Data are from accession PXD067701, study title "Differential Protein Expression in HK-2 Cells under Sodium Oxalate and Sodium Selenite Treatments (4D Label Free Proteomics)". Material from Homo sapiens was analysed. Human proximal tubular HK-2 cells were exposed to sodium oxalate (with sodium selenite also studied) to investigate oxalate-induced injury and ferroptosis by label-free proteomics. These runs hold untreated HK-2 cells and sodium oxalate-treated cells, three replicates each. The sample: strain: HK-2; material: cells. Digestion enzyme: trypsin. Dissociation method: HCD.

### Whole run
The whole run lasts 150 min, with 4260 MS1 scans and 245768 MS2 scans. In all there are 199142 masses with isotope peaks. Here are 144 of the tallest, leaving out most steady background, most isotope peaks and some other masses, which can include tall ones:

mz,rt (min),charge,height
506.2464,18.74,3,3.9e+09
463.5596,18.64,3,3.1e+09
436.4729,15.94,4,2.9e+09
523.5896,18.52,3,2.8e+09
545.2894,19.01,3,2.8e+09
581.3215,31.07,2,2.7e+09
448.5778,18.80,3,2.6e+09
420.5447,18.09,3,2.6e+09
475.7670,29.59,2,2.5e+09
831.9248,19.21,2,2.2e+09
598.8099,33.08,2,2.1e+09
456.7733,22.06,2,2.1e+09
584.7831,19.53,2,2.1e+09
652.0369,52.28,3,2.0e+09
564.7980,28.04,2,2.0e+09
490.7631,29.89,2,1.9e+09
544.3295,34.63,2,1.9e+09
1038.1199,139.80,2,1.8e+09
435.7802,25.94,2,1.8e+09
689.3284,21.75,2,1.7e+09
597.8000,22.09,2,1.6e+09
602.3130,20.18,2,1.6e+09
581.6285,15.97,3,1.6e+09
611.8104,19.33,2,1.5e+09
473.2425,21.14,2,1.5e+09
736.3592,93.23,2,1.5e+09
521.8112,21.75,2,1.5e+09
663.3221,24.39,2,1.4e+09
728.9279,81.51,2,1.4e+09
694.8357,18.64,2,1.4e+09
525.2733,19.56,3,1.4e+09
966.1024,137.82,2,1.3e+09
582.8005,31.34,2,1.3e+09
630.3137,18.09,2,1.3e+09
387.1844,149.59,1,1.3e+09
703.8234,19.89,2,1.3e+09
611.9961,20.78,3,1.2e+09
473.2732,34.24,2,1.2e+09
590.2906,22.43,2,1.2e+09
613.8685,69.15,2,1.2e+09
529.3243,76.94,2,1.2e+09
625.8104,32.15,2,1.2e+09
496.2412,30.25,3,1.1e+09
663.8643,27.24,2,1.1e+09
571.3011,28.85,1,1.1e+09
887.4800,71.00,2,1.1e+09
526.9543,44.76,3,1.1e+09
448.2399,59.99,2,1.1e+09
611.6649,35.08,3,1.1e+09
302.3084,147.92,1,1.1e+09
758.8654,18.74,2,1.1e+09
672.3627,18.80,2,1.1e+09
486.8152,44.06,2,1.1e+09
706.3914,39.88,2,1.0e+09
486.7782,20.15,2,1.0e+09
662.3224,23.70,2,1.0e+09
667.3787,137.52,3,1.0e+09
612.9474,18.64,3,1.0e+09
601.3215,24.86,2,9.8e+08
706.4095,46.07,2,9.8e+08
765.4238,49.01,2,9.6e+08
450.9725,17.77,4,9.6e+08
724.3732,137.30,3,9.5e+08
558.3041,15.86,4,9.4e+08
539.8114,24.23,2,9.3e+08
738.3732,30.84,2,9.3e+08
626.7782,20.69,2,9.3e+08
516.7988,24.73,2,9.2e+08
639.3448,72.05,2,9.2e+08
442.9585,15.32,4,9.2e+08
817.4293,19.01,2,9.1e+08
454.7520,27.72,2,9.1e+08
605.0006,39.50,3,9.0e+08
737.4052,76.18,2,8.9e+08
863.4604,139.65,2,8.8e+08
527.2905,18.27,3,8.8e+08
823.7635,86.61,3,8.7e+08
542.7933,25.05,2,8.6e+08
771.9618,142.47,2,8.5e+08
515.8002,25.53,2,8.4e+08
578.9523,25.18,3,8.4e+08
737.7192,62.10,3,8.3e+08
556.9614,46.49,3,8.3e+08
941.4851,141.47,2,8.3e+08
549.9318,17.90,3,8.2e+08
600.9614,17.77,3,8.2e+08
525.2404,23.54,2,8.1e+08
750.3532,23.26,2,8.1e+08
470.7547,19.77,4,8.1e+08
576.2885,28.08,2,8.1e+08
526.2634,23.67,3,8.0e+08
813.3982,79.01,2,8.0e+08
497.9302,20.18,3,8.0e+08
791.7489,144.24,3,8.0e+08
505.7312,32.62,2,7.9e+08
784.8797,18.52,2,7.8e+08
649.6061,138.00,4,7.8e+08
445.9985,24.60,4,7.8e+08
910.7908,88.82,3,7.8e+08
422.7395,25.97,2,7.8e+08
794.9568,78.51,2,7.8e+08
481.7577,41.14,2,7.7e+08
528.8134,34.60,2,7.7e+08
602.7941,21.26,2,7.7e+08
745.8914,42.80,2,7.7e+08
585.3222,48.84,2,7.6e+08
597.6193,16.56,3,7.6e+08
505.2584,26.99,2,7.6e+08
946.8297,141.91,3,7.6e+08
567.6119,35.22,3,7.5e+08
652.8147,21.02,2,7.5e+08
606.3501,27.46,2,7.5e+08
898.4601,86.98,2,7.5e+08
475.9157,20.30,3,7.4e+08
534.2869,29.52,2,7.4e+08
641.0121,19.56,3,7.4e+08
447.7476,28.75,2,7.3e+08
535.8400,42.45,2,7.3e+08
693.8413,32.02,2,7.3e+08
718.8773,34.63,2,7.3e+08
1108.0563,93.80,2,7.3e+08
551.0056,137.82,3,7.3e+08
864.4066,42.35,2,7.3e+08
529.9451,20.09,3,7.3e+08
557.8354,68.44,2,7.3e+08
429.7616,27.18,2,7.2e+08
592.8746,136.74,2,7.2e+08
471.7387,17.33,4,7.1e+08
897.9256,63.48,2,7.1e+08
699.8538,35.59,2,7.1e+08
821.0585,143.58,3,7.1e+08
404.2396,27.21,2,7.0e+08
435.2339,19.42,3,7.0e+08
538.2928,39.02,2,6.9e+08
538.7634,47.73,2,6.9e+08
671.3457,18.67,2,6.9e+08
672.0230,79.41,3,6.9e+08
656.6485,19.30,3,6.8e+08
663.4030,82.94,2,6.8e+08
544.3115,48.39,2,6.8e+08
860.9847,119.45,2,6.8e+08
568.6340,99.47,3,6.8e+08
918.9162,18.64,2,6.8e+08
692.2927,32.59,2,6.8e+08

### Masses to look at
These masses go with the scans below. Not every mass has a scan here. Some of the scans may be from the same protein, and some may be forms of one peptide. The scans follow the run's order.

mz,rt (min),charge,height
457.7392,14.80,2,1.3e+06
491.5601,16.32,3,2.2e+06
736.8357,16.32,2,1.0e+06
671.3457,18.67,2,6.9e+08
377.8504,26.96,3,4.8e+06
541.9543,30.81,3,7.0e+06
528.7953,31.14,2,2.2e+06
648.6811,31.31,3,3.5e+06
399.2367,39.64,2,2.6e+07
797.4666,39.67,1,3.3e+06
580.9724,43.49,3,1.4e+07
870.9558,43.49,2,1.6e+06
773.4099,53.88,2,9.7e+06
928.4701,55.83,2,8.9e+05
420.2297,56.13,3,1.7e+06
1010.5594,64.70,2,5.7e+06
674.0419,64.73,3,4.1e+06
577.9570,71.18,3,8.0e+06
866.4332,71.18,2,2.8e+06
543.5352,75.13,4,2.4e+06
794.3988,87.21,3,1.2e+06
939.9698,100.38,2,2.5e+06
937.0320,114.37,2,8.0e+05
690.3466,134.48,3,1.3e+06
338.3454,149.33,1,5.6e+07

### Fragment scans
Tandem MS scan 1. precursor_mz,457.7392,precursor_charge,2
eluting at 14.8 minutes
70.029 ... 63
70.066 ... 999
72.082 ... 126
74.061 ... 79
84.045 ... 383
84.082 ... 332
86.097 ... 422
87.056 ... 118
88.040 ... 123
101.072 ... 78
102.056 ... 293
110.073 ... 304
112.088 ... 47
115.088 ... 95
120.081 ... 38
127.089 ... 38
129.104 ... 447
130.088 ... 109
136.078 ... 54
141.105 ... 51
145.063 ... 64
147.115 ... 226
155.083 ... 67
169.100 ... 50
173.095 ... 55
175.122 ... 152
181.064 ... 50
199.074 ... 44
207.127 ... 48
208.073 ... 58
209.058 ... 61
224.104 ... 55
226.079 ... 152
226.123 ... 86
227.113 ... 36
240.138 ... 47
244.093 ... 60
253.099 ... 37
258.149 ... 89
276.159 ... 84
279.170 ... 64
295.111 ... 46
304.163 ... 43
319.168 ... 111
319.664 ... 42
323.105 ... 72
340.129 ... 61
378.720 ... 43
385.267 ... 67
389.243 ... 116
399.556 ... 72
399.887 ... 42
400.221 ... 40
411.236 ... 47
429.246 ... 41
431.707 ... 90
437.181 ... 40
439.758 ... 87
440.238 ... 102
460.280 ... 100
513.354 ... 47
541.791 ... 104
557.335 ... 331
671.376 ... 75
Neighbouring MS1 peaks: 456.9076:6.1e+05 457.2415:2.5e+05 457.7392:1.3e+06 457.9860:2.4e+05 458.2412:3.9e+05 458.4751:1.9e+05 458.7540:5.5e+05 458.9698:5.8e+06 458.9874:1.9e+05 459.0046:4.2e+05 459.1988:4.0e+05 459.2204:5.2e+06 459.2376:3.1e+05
Peptide call: ENNPALEK
P(correct): 99%
Runners-up: none
From: Large ribosomal subunit protein uL10 (RPLP0, P05388) (or a close relative)
Matched peaks: {"imm. P": 70.066, "imm. E-H2O": 84.045, "imm. K-NH3": 84.082, "imm. L/I": 86.097, "imm. N": 87.056, "a1": 102.056, "y1-H2O": 129.104, "y1-NH3": 130.088, "int(PA-CO)": 141.105, "y1": 147.115, "int(PA)": 169.100, "b2": 244.093, "y2-H2O": 258.149, "y2": 276.159, "y5^2": 279.170, "b3-H2O": 340.129, "y3": 389.243, "b4-H2O": 437.181, "y4": 460.280, "y5": 557.335, "y6": 671.376}

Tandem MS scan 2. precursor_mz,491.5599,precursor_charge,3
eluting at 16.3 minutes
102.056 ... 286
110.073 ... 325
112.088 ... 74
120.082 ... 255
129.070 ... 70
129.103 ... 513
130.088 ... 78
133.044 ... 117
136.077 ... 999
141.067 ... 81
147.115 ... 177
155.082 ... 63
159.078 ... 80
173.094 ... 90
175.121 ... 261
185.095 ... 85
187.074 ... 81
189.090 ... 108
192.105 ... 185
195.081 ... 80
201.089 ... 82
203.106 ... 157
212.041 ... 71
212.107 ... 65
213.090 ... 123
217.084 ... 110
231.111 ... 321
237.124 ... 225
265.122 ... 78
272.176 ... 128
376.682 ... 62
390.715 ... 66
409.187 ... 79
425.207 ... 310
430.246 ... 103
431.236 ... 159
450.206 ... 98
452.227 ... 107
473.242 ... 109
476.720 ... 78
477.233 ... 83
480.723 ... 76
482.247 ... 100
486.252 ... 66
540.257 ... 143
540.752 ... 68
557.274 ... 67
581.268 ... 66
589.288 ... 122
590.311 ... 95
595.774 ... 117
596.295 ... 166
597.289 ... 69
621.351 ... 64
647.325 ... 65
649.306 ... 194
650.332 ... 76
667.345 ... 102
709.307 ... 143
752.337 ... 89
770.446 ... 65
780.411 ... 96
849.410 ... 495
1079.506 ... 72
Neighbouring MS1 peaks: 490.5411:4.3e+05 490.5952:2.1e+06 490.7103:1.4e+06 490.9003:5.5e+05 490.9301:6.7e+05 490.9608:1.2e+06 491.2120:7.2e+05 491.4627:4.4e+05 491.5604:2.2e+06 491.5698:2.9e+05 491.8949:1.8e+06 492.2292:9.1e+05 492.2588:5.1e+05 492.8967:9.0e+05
Peptide call: YTETEPYHNYR
P(correct): 99%
Runners-up: none
From: Zinc finger CCCH domain-containing protein 18 (ZC3H18, Q86VM9)
Matched peaks: {"imm. E": 102.056, "imm. H": 110.073, "imm. R-NH3": 112.088, "imm. Y": 136.077, "y1": 175.121, "a2": 237.124, "b2": 265.122, "y5^2": 376.682, "y6^2": 425.207, "y3": 452.227, "y7-H2O^2": 480.723, "y8^2": 540.257, "y4": 589.288, "y9-H2O^2": 595.774, "y6": 849.410, "y8": 1079.506}

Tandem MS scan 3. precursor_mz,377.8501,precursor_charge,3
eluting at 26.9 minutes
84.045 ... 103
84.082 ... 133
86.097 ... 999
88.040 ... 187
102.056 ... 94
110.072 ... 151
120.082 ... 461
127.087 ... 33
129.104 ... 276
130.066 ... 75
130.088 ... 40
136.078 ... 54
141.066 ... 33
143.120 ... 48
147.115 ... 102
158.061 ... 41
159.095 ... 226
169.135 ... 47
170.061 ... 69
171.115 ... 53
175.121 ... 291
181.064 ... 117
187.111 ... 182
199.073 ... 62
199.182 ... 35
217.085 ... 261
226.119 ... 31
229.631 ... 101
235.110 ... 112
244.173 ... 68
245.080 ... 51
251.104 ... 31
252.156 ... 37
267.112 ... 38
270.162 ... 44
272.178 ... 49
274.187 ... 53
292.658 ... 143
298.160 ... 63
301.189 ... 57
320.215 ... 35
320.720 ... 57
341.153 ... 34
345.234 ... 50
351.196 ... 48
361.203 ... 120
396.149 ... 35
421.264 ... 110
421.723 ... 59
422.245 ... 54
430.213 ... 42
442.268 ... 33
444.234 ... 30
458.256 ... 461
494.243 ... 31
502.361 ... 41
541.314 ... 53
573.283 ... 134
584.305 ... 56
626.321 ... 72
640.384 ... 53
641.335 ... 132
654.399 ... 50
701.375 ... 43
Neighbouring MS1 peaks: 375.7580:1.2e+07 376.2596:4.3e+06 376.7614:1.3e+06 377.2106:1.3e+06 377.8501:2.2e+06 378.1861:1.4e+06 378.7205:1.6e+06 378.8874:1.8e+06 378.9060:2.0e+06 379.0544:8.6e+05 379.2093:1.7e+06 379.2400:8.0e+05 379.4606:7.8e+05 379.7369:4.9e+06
Peptide call: DEWKDPWR
P(correct): 99%
Runners-up: none
From: Zinc finger CCCH domain-containing protein 18 (ZC3H18, Q86VM9)
Matched peaks: {"imm. E-H2O": 84.045, "imm. K-NH3": 84.082, "a1": 88.040, "imm. E": 102.056, "imm. W": 159.095, "y1": 175.121, "a2": 217.085, "y3^2": 229.631, "b2": 245.080, "y5^2": 351.196, "y2": 361.203, "int(WKD)": 430.213, "y6^2": 444.234, "y3": 458.256, "y4": 573.283, "y5": 701.375}

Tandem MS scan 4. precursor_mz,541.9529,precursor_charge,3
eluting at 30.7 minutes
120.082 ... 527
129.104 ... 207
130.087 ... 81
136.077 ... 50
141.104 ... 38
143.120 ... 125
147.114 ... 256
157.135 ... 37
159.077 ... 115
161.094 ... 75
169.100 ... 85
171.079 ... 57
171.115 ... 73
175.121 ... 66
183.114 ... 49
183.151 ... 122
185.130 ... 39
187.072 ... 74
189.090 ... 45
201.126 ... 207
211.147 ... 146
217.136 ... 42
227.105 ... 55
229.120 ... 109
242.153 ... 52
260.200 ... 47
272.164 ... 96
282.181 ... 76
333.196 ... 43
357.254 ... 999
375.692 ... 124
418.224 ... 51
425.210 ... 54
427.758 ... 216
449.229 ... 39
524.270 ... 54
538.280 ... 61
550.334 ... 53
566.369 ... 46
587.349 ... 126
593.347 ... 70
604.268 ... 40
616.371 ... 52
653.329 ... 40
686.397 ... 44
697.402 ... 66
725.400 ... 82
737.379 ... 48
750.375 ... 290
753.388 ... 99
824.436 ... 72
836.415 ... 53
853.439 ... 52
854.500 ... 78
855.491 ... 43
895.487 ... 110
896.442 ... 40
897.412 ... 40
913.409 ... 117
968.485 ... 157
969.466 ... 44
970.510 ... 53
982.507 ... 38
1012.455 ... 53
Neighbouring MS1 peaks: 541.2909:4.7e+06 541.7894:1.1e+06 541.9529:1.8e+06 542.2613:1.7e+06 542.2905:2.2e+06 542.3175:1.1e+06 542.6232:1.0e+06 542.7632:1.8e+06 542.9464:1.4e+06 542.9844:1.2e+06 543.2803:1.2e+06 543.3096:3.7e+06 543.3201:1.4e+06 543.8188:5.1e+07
Peptide call: none found

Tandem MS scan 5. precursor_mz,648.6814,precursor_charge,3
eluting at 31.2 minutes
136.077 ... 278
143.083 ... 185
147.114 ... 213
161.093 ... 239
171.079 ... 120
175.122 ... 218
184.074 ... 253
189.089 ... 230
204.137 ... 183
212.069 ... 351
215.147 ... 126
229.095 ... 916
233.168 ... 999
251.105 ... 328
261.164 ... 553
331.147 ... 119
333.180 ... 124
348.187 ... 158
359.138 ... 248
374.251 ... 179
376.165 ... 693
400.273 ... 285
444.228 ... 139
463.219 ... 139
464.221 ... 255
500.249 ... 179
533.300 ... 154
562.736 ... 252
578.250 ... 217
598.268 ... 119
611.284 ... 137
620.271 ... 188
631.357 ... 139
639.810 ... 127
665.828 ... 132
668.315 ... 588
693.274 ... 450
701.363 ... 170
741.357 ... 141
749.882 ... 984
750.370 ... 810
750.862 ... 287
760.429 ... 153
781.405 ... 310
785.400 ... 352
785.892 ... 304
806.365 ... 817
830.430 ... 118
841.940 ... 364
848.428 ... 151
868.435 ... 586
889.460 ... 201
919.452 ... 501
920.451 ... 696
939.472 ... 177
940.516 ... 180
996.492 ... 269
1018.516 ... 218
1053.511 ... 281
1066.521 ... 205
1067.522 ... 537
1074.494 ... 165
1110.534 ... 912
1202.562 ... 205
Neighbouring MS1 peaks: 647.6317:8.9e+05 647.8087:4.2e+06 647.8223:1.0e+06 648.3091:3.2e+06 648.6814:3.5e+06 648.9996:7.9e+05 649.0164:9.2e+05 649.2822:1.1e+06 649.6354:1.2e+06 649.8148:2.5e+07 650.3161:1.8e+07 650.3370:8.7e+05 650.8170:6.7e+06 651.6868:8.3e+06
Peptide call: FILAPAKQEDEWDKPR picked at isotope +1
P(correct): 90%
Runners-up: none
From: Prolyl 4-hydroxylase subunit alpha-1 (P4HA1, P13674)
Matched peaks: {"y1": 175.122, "a2": 233.168, "b2": 261.164, "b3": 374.251, "y3": 400.273, "y7-H2O^2": 464.221, "y10^2": 665.828, "y12-NH3^2": 741.357, "y12^2": 749.882, "y13^2": 785.400, "y6": 830.430, "y14^2": 841.940, "y8": 1074.494, "y9": 1202.562}

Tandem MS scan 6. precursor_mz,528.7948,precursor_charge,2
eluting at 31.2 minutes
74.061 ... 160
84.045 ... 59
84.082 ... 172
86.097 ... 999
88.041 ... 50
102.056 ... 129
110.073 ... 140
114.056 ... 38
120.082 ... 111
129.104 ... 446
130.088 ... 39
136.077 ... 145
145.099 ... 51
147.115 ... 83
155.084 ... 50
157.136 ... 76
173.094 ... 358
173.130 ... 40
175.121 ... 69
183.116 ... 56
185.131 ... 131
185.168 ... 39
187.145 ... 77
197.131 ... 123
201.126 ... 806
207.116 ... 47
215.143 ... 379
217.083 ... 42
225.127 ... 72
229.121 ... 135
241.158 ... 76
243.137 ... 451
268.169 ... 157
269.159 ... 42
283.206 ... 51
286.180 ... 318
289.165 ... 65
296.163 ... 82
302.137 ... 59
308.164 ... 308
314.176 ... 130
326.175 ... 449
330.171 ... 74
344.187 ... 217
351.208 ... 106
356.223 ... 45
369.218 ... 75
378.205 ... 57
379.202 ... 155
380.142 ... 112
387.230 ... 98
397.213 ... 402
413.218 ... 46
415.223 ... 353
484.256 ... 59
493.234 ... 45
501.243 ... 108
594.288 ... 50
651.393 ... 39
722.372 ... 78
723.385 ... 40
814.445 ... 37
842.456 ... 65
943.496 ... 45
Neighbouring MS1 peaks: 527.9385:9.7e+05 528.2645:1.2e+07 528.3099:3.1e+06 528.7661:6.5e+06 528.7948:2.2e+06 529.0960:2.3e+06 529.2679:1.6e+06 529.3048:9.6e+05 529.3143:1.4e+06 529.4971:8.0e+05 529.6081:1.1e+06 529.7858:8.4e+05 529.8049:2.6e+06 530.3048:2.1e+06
Peptide call: ITDLLPDNR
P(correct): 70%
Runners-up: none
From: CCAAT/enhancer-binding protein zeta (CEBPZ, Q03701), if the peptide is right
Matched peaks: {"imm. T": 74.061, "imm. L/I": 86.097, "imm. D": 88.041, "y1": 175.121, "a2": 187.145, "b2-H2O": 197.131, "b2": 215.143, "y2": 289.165, "int(LPD)": 326.175, "b3": 330.171, "y7-NH3^2": 413.218, "y4": 501.243, "y7": 842.456, "y8": 943.496}

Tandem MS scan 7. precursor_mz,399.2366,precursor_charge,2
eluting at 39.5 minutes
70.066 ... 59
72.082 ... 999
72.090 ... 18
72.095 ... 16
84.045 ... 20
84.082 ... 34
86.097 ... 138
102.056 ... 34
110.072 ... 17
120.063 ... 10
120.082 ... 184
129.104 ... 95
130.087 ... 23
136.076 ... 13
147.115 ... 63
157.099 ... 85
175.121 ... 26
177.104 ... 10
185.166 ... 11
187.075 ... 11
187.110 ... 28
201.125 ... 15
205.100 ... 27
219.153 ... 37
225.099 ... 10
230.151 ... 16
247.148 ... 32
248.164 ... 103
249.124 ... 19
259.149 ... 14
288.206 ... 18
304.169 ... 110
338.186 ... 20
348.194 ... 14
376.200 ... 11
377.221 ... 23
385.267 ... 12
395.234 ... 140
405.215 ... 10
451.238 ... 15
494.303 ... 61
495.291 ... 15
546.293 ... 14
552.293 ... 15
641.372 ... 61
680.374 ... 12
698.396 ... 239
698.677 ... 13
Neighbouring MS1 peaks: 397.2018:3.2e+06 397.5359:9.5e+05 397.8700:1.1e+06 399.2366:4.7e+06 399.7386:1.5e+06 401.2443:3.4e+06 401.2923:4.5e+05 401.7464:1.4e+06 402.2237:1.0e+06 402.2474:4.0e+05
Peptide call: VGFVFTK
P(correct): 99%
Runners-up: none
From: Large ribosomal subunit protein uL10 (RPLP0, P05388) (or a close relative)
Matched peaks: {"imm. V": 72.082, "imm. K-NH3": 84.082, "imm. F": 120.082, "a2": 129.104, "y1-NH3": 130.087, "y1": 147.115, "b2": 157.099, "int(GF-CO)": 177.104, "int(GF)": 205.100, "int(FV-CO)": 219.153, "y2-H2O": 230.151, "int(FV)": 247.148, "y2": 248.164, "int(FT)": 249.124, "b3": 304.169, "int(VFT)": 348.194, "y3-H2O": 377.221, "y3": 395.234, "int(GFVF)": 451.238, "y4": 494.303, "y5": 641.372, "y6": 698.396}

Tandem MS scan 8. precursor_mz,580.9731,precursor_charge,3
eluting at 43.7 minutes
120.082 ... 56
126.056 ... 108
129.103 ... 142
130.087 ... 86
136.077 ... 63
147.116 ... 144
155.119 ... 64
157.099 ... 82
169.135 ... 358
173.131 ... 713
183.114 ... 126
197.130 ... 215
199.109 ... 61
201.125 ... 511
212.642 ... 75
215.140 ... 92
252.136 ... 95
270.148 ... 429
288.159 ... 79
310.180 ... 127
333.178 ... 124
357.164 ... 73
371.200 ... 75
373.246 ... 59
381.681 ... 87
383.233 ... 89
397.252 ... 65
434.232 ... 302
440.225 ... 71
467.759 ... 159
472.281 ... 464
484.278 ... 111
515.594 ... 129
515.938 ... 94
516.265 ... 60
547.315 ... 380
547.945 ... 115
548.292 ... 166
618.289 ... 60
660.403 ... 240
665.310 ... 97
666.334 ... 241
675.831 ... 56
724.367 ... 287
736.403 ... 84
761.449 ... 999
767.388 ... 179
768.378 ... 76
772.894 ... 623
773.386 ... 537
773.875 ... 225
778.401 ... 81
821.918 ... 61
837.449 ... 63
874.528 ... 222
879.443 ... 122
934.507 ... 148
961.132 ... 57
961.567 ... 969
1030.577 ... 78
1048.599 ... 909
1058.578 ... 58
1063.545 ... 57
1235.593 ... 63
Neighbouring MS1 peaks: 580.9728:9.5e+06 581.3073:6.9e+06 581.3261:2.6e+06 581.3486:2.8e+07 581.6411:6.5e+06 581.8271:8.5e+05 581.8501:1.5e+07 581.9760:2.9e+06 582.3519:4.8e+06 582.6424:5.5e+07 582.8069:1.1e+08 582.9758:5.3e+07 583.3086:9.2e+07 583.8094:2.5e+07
Peptide call: VPPPGFEHITPMQYK
P(correct): 90%
Runners-up: none
From: Splicing factor U2AF 65 kDa subunit (U2AF2, P26368)
Matched peaks: {"imm. F": 120.082, "y1-H2O": 129.103, "y1-NH3": 130.087, "imm. Y": 136.077, "y1": 147.116, "a2": 169.135, "b2": 197.130, "y2": 310.180, "y13^3": 515.594, "y14^3": 547.945, "y5": 666.334, "y11^2": 675.831, "b7": 724.367, "y6": 767.388, "y13^2": 772.894}

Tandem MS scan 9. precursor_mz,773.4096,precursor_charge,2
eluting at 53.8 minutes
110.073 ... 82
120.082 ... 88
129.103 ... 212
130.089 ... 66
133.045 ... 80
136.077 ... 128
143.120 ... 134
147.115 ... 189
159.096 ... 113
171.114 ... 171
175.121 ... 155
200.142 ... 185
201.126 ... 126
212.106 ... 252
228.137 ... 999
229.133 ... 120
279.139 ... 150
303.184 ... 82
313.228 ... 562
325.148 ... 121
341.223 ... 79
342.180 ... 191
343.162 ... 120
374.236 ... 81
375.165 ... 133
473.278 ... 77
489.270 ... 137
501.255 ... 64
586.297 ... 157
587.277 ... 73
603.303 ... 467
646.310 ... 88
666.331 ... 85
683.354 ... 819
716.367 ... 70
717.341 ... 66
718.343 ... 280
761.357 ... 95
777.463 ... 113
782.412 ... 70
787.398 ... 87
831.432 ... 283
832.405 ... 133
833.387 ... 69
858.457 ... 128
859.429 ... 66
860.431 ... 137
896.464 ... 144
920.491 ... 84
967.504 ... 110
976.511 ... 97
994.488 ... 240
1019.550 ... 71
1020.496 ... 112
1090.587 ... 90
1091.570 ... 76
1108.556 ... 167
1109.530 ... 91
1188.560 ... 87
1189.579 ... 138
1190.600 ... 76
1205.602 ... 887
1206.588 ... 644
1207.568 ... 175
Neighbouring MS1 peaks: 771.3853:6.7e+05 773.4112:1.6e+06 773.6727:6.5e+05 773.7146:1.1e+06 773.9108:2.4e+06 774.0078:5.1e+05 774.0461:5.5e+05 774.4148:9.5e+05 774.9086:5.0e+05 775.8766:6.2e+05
Peptide call: IGGLPNYLNDDQVK
P(correct): 99%
Runners-up: none
From: Splicing factor U2AF 65 kDa subunit (U2AF2, P26368)
Matched peaks: {"y1-H2O": 129.103, "y1-NH3": 130.089, "imm. Y": 136.077, "a2": 143.120, "y1": 147.115, "b2": 171.114, "a3": 200.142, "b3": 228.137, "a4": 313.228, "b4": 341.223, "int(LND)": 343.162, "y3": 374.236, "y4": 489.270, "y5-H2O": 586.297, "y5-NH3": 587.277, "y10^2": 603.303, "y6": 718.343, "y7": 831.432, "y8": 994.488, "y9": 1108.556, "y10-NH3": 1188.560, "y10": 1205.602}

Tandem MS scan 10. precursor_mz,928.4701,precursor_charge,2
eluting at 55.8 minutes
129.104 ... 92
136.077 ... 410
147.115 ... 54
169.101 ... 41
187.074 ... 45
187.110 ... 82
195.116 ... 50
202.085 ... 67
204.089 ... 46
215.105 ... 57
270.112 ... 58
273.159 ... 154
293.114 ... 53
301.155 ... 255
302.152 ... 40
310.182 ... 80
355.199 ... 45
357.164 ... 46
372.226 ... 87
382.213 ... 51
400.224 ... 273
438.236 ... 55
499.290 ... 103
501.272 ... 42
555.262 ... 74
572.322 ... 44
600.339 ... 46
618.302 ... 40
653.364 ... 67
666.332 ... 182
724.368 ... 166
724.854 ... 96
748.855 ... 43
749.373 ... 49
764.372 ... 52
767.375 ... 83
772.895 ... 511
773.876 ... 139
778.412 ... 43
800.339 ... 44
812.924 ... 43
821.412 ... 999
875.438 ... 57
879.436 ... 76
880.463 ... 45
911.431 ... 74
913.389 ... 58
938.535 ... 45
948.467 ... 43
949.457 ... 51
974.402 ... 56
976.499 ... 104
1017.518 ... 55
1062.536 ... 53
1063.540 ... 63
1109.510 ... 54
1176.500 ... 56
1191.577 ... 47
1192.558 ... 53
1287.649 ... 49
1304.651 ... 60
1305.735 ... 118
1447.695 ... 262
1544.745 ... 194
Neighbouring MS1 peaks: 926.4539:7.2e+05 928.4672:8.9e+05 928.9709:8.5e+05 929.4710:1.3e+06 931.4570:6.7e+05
Against scan 8, this peptide measures about 115.03 Da heavier. Shared peaks include scan 8's y1, y2, y5, y6 and y13^2.
Peptide call: DVPPPGFEHITPMQYK
P(correct): 99%
Runners-up: none
From: Splicing factor U2AF 65 kDa subunit (U2AF2, P26368)
Matched peaks: {"y1-H2O": 129.104, "imm. Y": 136.077, "y1": 147.115, "a2": 187.110, "int(PP)": 195.116, "b2": 215.105, "int(PGF)": 302.152, "y2": 310.182, "int(PMQ)": 357.164, "y3": 438.236, "y5": 666.332, "y12^2": 724.368, "y6-H2O": 749.373, "y13-NH3^2": 764.372, "y6": 767.375, "y13^2": 772.895, "b14^2": 773.876, "y14^2": 821.412, "y7": 880.463, "y8": 1017.518, "b12": 1287.649, "y12": 1447.695, "y13": 1544.745}

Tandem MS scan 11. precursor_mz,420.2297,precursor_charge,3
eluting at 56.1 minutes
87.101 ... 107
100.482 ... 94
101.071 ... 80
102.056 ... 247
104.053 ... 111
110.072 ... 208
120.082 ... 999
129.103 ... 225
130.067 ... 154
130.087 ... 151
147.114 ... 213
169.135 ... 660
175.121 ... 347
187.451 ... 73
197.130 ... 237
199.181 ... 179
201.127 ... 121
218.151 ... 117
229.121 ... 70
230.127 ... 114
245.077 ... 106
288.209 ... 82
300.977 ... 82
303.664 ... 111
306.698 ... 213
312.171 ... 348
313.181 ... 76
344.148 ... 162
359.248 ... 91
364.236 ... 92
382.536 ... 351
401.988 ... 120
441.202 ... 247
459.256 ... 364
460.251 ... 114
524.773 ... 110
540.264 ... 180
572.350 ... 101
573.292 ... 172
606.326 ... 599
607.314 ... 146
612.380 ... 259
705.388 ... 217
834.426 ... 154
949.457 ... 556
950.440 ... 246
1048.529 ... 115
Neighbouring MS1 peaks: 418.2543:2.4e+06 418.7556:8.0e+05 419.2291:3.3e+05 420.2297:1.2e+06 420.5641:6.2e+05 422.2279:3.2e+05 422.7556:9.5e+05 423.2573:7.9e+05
Peptide call: IPVDEVFFHR
P(correct): 99%
Runners-up: none
From: CCAAT/enhancer-binding protein zeta (CEBPZ, Q03701)
Matched peaks: {"imm. E": 102.056, "imm. H": 110.072, "imm. F": 120.082, "y1": 175.121, "y3^2": 230.127, "y4^2": 303.664, "int(VDE)": 344.148, "int(PVDE)": 441.202, "y3": 459.256, "y8^2": 524.773, "y9^2": 573.292, "y4": 606.326, "y5": 705.388, "y6": 834.426, "y7": 949.457, "y8": 1048.529}

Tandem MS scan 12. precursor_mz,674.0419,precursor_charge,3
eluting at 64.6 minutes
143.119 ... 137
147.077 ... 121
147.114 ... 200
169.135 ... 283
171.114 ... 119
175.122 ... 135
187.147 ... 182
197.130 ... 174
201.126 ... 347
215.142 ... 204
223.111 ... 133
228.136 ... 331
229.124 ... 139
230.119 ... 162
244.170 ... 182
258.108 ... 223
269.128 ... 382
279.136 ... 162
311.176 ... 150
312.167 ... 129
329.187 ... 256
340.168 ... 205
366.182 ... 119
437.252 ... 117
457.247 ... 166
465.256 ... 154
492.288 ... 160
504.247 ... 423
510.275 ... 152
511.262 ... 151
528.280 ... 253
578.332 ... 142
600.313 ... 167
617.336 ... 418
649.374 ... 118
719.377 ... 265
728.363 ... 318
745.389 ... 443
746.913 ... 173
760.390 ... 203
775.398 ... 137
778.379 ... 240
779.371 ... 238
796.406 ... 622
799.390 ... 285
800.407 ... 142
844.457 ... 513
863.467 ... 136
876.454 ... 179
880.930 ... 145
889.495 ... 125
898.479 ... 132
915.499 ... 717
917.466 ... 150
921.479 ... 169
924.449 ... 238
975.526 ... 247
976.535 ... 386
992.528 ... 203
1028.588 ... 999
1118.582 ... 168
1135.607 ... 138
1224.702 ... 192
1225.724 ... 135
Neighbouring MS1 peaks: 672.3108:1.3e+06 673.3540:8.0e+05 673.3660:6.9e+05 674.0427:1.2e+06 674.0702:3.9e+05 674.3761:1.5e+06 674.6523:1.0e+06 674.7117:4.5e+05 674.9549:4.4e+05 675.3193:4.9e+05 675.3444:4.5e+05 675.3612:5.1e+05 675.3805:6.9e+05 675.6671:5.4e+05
Peptide call: GGLTQAPGNPVLAVQINQDK
P(correct): 99%
Runners-up: none
From: Splicing factor U2AF 65 kDa subunit (U2AF2, P26368)
Matched peaks: {"int(GL-CO)": 143.119, "y1": 147.114, "int(PV-CO)": 169.135, "int(GL)": 171.114, "int(LT-CO)": 187.147, "int(PV)": 197.130, "int(LT)": 215.142, "b3": 228.136, "int(PGN)": 269.128, "b4-H2O": 311.176, "b4": 329.187, "int(APGN)": 340.168, "int(PGNP)": 366.182, "b5": 457.247, "y4": 504.247, "b6-H2O": 510.275, "b6-NH3": 511.262, "b6": 528.280, "int(PGNPVL)": 578.332, "y5-NH3": 600.313, "y5": 617.336, "y6-NH3": 728.363, "y6": 745.389, "y14^2": 746.913, "b9-H2O": 778.379, "b9-NH3": 779.371, "b9": 796.406, "y7": 844.457, "y8-NH3": 898.479, "y8": 915.499, "b11": 992.528, "y9": 1028.588, "y11": 1224.702}

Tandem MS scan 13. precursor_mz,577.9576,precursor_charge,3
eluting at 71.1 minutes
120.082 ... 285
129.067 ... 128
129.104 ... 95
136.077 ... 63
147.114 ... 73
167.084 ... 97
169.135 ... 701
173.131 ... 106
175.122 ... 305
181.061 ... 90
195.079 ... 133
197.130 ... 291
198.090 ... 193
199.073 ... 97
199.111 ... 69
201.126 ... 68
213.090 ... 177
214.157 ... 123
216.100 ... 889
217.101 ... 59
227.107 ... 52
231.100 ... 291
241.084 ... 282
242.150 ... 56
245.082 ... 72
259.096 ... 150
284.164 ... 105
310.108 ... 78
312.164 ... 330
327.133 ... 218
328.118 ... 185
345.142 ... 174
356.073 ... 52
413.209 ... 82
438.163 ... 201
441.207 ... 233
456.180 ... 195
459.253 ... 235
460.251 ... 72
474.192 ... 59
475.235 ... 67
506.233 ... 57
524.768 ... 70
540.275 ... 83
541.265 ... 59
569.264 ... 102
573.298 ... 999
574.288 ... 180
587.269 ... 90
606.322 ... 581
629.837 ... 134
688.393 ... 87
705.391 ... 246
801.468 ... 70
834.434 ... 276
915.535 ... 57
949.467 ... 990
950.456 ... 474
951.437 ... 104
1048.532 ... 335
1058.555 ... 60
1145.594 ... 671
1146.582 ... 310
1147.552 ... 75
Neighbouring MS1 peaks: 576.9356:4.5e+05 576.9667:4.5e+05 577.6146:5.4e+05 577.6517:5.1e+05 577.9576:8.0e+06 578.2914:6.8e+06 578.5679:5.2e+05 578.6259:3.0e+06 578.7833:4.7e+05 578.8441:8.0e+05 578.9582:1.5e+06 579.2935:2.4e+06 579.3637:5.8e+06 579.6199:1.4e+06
Compared with scan 11, this peptide measures about 473.18 Da heavier. Shared peaks include scan 11's y3, y4, y5, y6, y7, y8, y8^2 and y9^2.
Peptide call: EESQIPVDEVFFHR
P(correct): 99%
Runners-up: none
From: CCAAT/enhancer-binding protein zeta (CEBPZ, Q03701)
Matched peaks: {"imm. F": 120.082, "int(PV-CO)": 169.135, "y1": 175.122, "int(PV)": 197.130, "int(SQ-H2O)": 198.090, "int(SQ)": 216.100, "a2": 231.100, "b2-H2O": 241.084, "int(DE)": 245.082, "b2": 259.096, "int(ESQ-H2O)": 327.133, "b3-H2O": 328.118, "int(ESQ)": 345.142, "int(PVDE)": 441.207, "b4-H2O": 456.180, "y3": 459.253, "b4": 474.192, "y7^2": 475.235, "y8^2": 524.768, "int(PVDEV)": 540.275, "b5-H2O": 569.264, "y9^2": 573.298, "b5": 587.269, "y4": 606.322, "y10^2": 629.837, "y5": 705.391, "y6": 834.434, "y7": 949.467, "y8": 1048.532, "y9": 1145.594}

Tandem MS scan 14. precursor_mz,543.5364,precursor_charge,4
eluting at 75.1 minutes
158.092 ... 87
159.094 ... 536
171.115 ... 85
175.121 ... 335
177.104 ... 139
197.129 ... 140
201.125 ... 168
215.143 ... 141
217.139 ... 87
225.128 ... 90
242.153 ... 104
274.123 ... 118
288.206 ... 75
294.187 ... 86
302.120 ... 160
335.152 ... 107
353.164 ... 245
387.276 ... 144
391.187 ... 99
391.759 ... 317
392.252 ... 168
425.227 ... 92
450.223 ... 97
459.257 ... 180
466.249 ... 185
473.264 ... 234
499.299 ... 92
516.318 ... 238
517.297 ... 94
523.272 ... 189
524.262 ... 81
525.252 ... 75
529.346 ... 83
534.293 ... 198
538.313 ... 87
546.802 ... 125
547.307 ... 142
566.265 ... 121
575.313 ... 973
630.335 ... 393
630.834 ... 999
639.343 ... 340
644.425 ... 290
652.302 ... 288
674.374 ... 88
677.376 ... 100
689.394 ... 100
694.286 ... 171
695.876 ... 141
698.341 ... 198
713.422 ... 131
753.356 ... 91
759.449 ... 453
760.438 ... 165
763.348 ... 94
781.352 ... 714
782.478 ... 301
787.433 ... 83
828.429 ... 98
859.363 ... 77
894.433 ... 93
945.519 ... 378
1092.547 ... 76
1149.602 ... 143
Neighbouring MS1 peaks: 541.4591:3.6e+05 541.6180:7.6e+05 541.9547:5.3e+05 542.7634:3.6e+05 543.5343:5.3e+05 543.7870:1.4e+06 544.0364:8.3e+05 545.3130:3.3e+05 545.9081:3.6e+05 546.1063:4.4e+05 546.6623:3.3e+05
Peptide call: SQHLGEELQGFWDKEVLR
P(correct): 99%
Runners-up: none
From: ATP-binding cassette sub-family C member 4 (ABCC4, O15439)
Matched peaks: {"y1-NH3": 158.092, "imm. W": 159.094, "int(LG)": 171.115, "y1": 175.121, "int(LQ)": 242.153, "y2": 288.206, "b3-H2O": 335.152, "b3": 353.164, "y3": 387.276, "b7^2": 391.187, "b4": 466.249, "y7^2": 473.264, "y4-NH3": 499.299, "y4": 516.318, "b5": 523.272, "y8^2": 546.802, "y8^2 iso1": 547.307, "y9^2": 575.313, "y10-H2O^2": 630.335, "y10-NH3^2": 630.834, "y10^2": 639.343, "y5": 644.425, "b6": 652.302, "y11^2": 695.876, "b12-NH3^2": 698.341, "a7": 753.356, "y6": 759.449, "b7-H2O": 763.348, "b7": 781.352, "b8": 894.433, "y7": 945.519, "y9": 1149.602}

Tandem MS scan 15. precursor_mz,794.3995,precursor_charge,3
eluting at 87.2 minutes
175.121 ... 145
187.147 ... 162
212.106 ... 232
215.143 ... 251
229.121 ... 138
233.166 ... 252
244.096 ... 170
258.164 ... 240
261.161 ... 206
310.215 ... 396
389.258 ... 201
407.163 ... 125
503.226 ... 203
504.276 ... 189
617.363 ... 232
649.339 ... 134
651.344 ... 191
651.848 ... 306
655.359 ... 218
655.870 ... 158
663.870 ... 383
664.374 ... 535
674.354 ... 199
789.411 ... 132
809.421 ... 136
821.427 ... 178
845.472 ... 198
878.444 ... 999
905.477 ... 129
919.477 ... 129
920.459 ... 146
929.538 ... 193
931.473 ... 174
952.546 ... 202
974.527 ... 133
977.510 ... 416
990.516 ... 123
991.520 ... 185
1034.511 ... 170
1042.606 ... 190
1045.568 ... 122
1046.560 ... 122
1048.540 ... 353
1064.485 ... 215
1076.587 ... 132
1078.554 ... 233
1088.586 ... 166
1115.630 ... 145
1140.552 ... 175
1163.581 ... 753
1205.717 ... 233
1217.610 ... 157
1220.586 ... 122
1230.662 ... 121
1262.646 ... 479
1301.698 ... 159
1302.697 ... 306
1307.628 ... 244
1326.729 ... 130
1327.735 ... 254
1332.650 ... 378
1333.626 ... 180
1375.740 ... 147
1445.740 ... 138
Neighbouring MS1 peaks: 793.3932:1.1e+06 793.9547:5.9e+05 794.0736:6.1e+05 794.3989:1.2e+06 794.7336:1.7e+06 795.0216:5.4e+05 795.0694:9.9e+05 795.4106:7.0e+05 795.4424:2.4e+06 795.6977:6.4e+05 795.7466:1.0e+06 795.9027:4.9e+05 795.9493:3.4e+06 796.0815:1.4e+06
Peptide call: QDYLMLATLDENEEVIDGGKK
P(correct): 90%
Runners-up: none
From: CCAAT/enhancer-binding protein zeta (CEBPZ, Q03701)
Matched peaks: {"b2": 244.096, "y4": 389.258, "b3": 407.163, "b4-NH3": 503.226, "y5": 504.276, "y6": 617.363, "y15^2": 809.421, "y8": 845.472, "y17^2": 931.473, "y9": 974.527, "y10": 1088.586, "y11": 1217.610, "y12": 1332.650, "y13": 1445.740}

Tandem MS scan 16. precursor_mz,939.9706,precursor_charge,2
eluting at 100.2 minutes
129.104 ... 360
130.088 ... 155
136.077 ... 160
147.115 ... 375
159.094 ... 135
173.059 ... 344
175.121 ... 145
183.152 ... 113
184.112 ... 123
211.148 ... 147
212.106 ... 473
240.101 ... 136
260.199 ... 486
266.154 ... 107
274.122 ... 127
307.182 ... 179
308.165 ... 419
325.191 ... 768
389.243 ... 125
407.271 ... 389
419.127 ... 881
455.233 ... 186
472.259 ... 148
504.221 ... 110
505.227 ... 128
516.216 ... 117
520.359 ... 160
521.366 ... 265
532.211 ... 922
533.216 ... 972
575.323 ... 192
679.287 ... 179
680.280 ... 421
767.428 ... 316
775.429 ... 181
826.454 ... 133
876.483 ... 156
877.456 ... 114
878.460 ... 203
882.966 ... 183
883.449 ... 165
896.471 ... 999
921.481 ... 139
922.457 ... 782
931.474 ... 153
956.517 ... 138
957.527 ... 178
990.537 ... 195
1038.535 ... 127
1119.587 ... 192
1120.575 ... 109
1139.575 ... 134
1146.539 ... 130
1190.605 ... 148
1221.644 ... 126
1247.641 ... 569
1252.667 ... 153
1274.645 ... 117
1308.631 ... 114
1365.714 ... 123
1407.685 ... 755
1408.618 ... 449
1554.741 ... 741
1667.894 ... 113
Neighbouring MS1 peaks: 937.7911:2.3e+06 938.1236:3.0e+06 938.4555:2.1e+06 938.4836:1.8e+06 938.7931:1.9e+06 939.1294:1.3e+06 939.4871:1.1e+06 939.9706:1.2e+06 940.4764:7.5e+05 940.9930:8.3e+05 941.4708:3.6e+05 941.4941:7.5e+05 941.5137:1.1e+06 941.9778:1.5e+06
Peptide call: NPLFC(+57.02)GAENTSLWELK
P(correct): 99%
Runners-up: none
From: CCAAT/enhancer-binding protein zeta (CEBPZ, Q03701)
Matched peaks: {"y1-H2O": 129.104, "y1-NH3": 130.088, "y1": 147.115, "imm. W": 159.094, "a2": 184.112, "b2": 212.106, "y2": 260.199, "b3-H2O": 307.182, "b3-NH3": 308.165, "b3": 325.191, "y3": 389.243, "b4-NH3": 455.233, "b4": 472.259, "y4": 575.323, "y6": 775.429, "y7": 876.483, "y8": 990.537, "y9": 1119.587, "y10": 1190.605, "y11": 1247.641, "y12": 1407.685, "y13": 1554.741}

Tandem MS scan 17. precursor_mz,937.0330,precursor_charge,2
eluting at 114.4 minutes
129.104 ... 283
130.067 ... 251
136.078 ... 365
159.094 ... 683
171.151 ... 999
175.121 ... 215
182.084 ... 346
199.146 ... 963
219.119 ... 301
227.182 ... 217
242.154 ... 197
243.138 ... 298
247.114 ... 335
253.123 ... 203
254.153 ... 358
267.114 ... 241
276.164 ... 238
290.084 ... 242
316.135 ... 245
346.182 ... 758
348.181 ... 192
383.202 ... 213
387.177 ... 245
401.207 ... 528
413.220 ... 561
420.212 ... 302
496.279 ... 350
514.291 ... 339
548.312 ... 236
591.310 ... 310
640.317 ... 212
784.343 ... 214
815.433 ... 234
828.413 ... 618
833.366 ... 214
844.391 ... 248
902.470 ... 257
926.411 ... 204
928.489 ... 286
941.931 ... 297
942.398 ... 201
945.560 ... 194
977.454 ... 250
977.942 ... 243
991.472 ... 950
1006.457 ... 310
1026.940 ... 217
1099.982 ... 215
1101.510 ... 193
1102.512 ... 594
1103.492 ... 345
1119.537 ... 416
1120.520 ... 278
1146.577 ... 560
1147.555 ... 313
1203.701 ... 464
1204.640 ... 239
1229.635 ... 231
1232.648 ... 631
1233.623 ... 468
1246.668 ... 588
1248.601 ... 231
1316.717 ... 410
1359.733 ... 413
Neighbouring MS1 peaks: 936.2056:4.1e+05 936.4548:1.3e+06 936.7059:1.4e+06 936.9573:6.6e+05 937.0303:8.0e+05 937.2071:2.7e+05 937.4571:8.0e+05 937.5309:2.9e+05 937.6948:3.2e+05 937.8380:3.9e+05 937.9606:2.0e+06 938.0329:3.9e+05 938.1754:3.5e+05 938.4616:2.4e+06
Peptide call: GTIEILSDVQLIK(+43.01)TGDK
P(correct): 35%
Runners-up: none
From: Large ribosomal subunit protein uL10 (RPLP0, P05388) (or a close relative), if the peptide is right
Matched peaks: {"y1-H2O": 129.104, "b3-H2O": 254.153, "b4": 401.207, "y4": 420.212, "b5-H2O": 496.279, "b5": 514.291, "y5": 591.310, "b9": 928.489, "y11-NH3": 1229.635, "y11": 1246.668, "y12": 1359.733}

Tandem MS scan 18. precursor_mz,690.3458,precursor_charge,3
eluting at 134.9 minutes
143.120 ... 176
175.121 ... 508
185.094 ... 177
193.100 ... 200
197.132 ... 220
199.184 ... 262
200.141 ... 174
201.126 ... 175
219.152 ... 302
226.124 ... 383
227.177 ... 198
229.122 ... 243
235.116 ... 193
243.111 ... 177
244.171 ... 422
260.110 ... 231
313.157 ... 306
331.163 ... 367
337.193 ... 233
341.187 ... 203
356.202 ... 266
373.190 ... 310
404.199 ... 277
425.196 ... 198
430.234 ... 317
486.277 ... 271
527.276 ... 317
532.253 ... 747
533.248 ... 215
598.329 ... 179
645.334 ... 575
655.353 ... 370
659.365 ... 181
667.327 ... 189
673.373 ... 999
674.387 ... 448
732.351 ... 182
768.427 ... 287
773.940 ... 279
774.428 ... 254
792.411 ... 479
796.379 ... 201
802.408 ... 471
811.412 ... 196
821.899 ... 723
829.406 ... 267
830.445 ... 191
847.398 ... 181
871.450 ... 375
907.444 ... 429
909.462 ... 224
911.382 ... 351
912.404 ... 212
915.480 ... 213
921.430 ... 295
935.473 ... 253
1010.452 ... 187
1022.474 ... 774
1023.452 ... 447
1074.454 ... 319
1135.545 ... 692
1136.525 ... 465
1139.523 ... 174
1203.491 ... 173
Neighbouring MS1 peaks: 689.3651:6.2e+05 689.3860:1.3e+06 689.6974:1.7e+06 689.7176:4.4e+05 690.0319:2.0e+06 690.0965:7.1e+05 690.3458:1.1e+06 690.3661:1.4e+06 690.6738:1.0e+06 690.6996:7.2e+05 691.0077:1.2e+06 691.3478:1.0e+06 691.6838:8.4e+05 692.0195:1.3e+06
Peptide call: no confident match

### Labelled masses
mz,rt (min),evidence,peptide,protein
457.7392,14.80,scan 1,ENNPALEK,RPLP0 (or a close relative)
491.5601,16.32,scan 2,YTETEPYHNYR,ZC3H18
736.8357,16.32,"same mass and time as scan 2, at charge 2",YTETEPYHNYR,ZC3H18
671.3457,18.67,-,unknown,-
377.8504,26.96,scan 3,DEWKDPWR,ZC3H18
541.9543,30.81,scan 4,unknown,-
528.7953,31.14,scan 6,ITDLLPDNR (uncertain),"CEBPZ, if the peptide is right"
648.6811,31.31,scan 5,FILAPAKQEDEWDKPR picked at isotope +1,P4HA1
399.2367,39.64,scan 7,VGFVFTK,RPLP0 (or a close relative)
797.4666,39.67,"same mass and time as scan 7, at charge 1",VGFVFTK,RPLP0 (or a close relative)
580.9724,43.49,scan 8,VPPPGFEHITPMQYK,U2AF2
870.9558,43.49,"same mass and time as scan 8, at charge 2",VPPPGFEHITPMQYK,U2AF2
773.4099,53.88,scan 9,IGGLPNYLNDDQVK,U2AF2
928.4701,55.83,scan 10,DVPPPGFEHITPMQYK,U2AF2
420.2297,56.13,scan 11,IPVDEVFFHR,CEBPZ
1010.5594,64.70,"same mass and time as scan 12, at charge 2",GGLTQAPGNPVLAVQINQDK,U2AF2
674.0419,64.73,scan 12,GGLTQAPGNPVLAVQINQDK,U2AF2
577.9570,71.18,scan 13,EESQIPVDEVFFHR,CEBPZ
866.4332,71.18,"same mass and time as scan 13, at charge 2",EESQIPVDEVFFHR,CEBPZ
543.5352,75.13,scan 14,SQHLGEELQGFWDKEVLR,ABCC4
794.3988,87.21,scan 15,QDYLMLATLDENEEVIDGGKK,CEBPZ
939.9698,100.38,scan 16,NPLFC(+57.02)GAENTSLWELK,CEBPZ
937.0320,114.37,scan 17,GTIEILSDVQLIK(+43.01)TGDK (only a guess),"RPLP0 (or a close relative), if the peptide is right"
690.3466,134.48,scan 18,unknown,-
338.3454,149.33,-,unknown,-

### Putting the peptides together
- Scans 1 and 7: 2 peptides of Large ribosomal subunit protein uL10 (RPLP0, P05388). These scans cover residues 70-77 and 86-92 of its 317 residues. Each could also come from a close relative. Scan 17 may belong here too.
- Scans 2 and 3: 2 peptides of Zinc finger CCCH domain-containing protein 18 (ZC3H18, Q86VM9). These scans cover residues 392-402 and 513-520 of its 953 residues.
- Scans 8, 9, 10 and 12: 4 peptides of Splicing factor U2AF 65 kDa subunit (U2AF2, P26368). These scans cover residues 93-108, 176-195 and 263-276 of its 475 residues.
- Scans 11, 13, 15 and 16: 4 peptides of CCAAT/enhancer-binding protein zeta (CEBPZ, Q03701). These scans cover residues 53-73, 702-717 and 803-816 of its 1054 residues. Scan 6 may belong here too.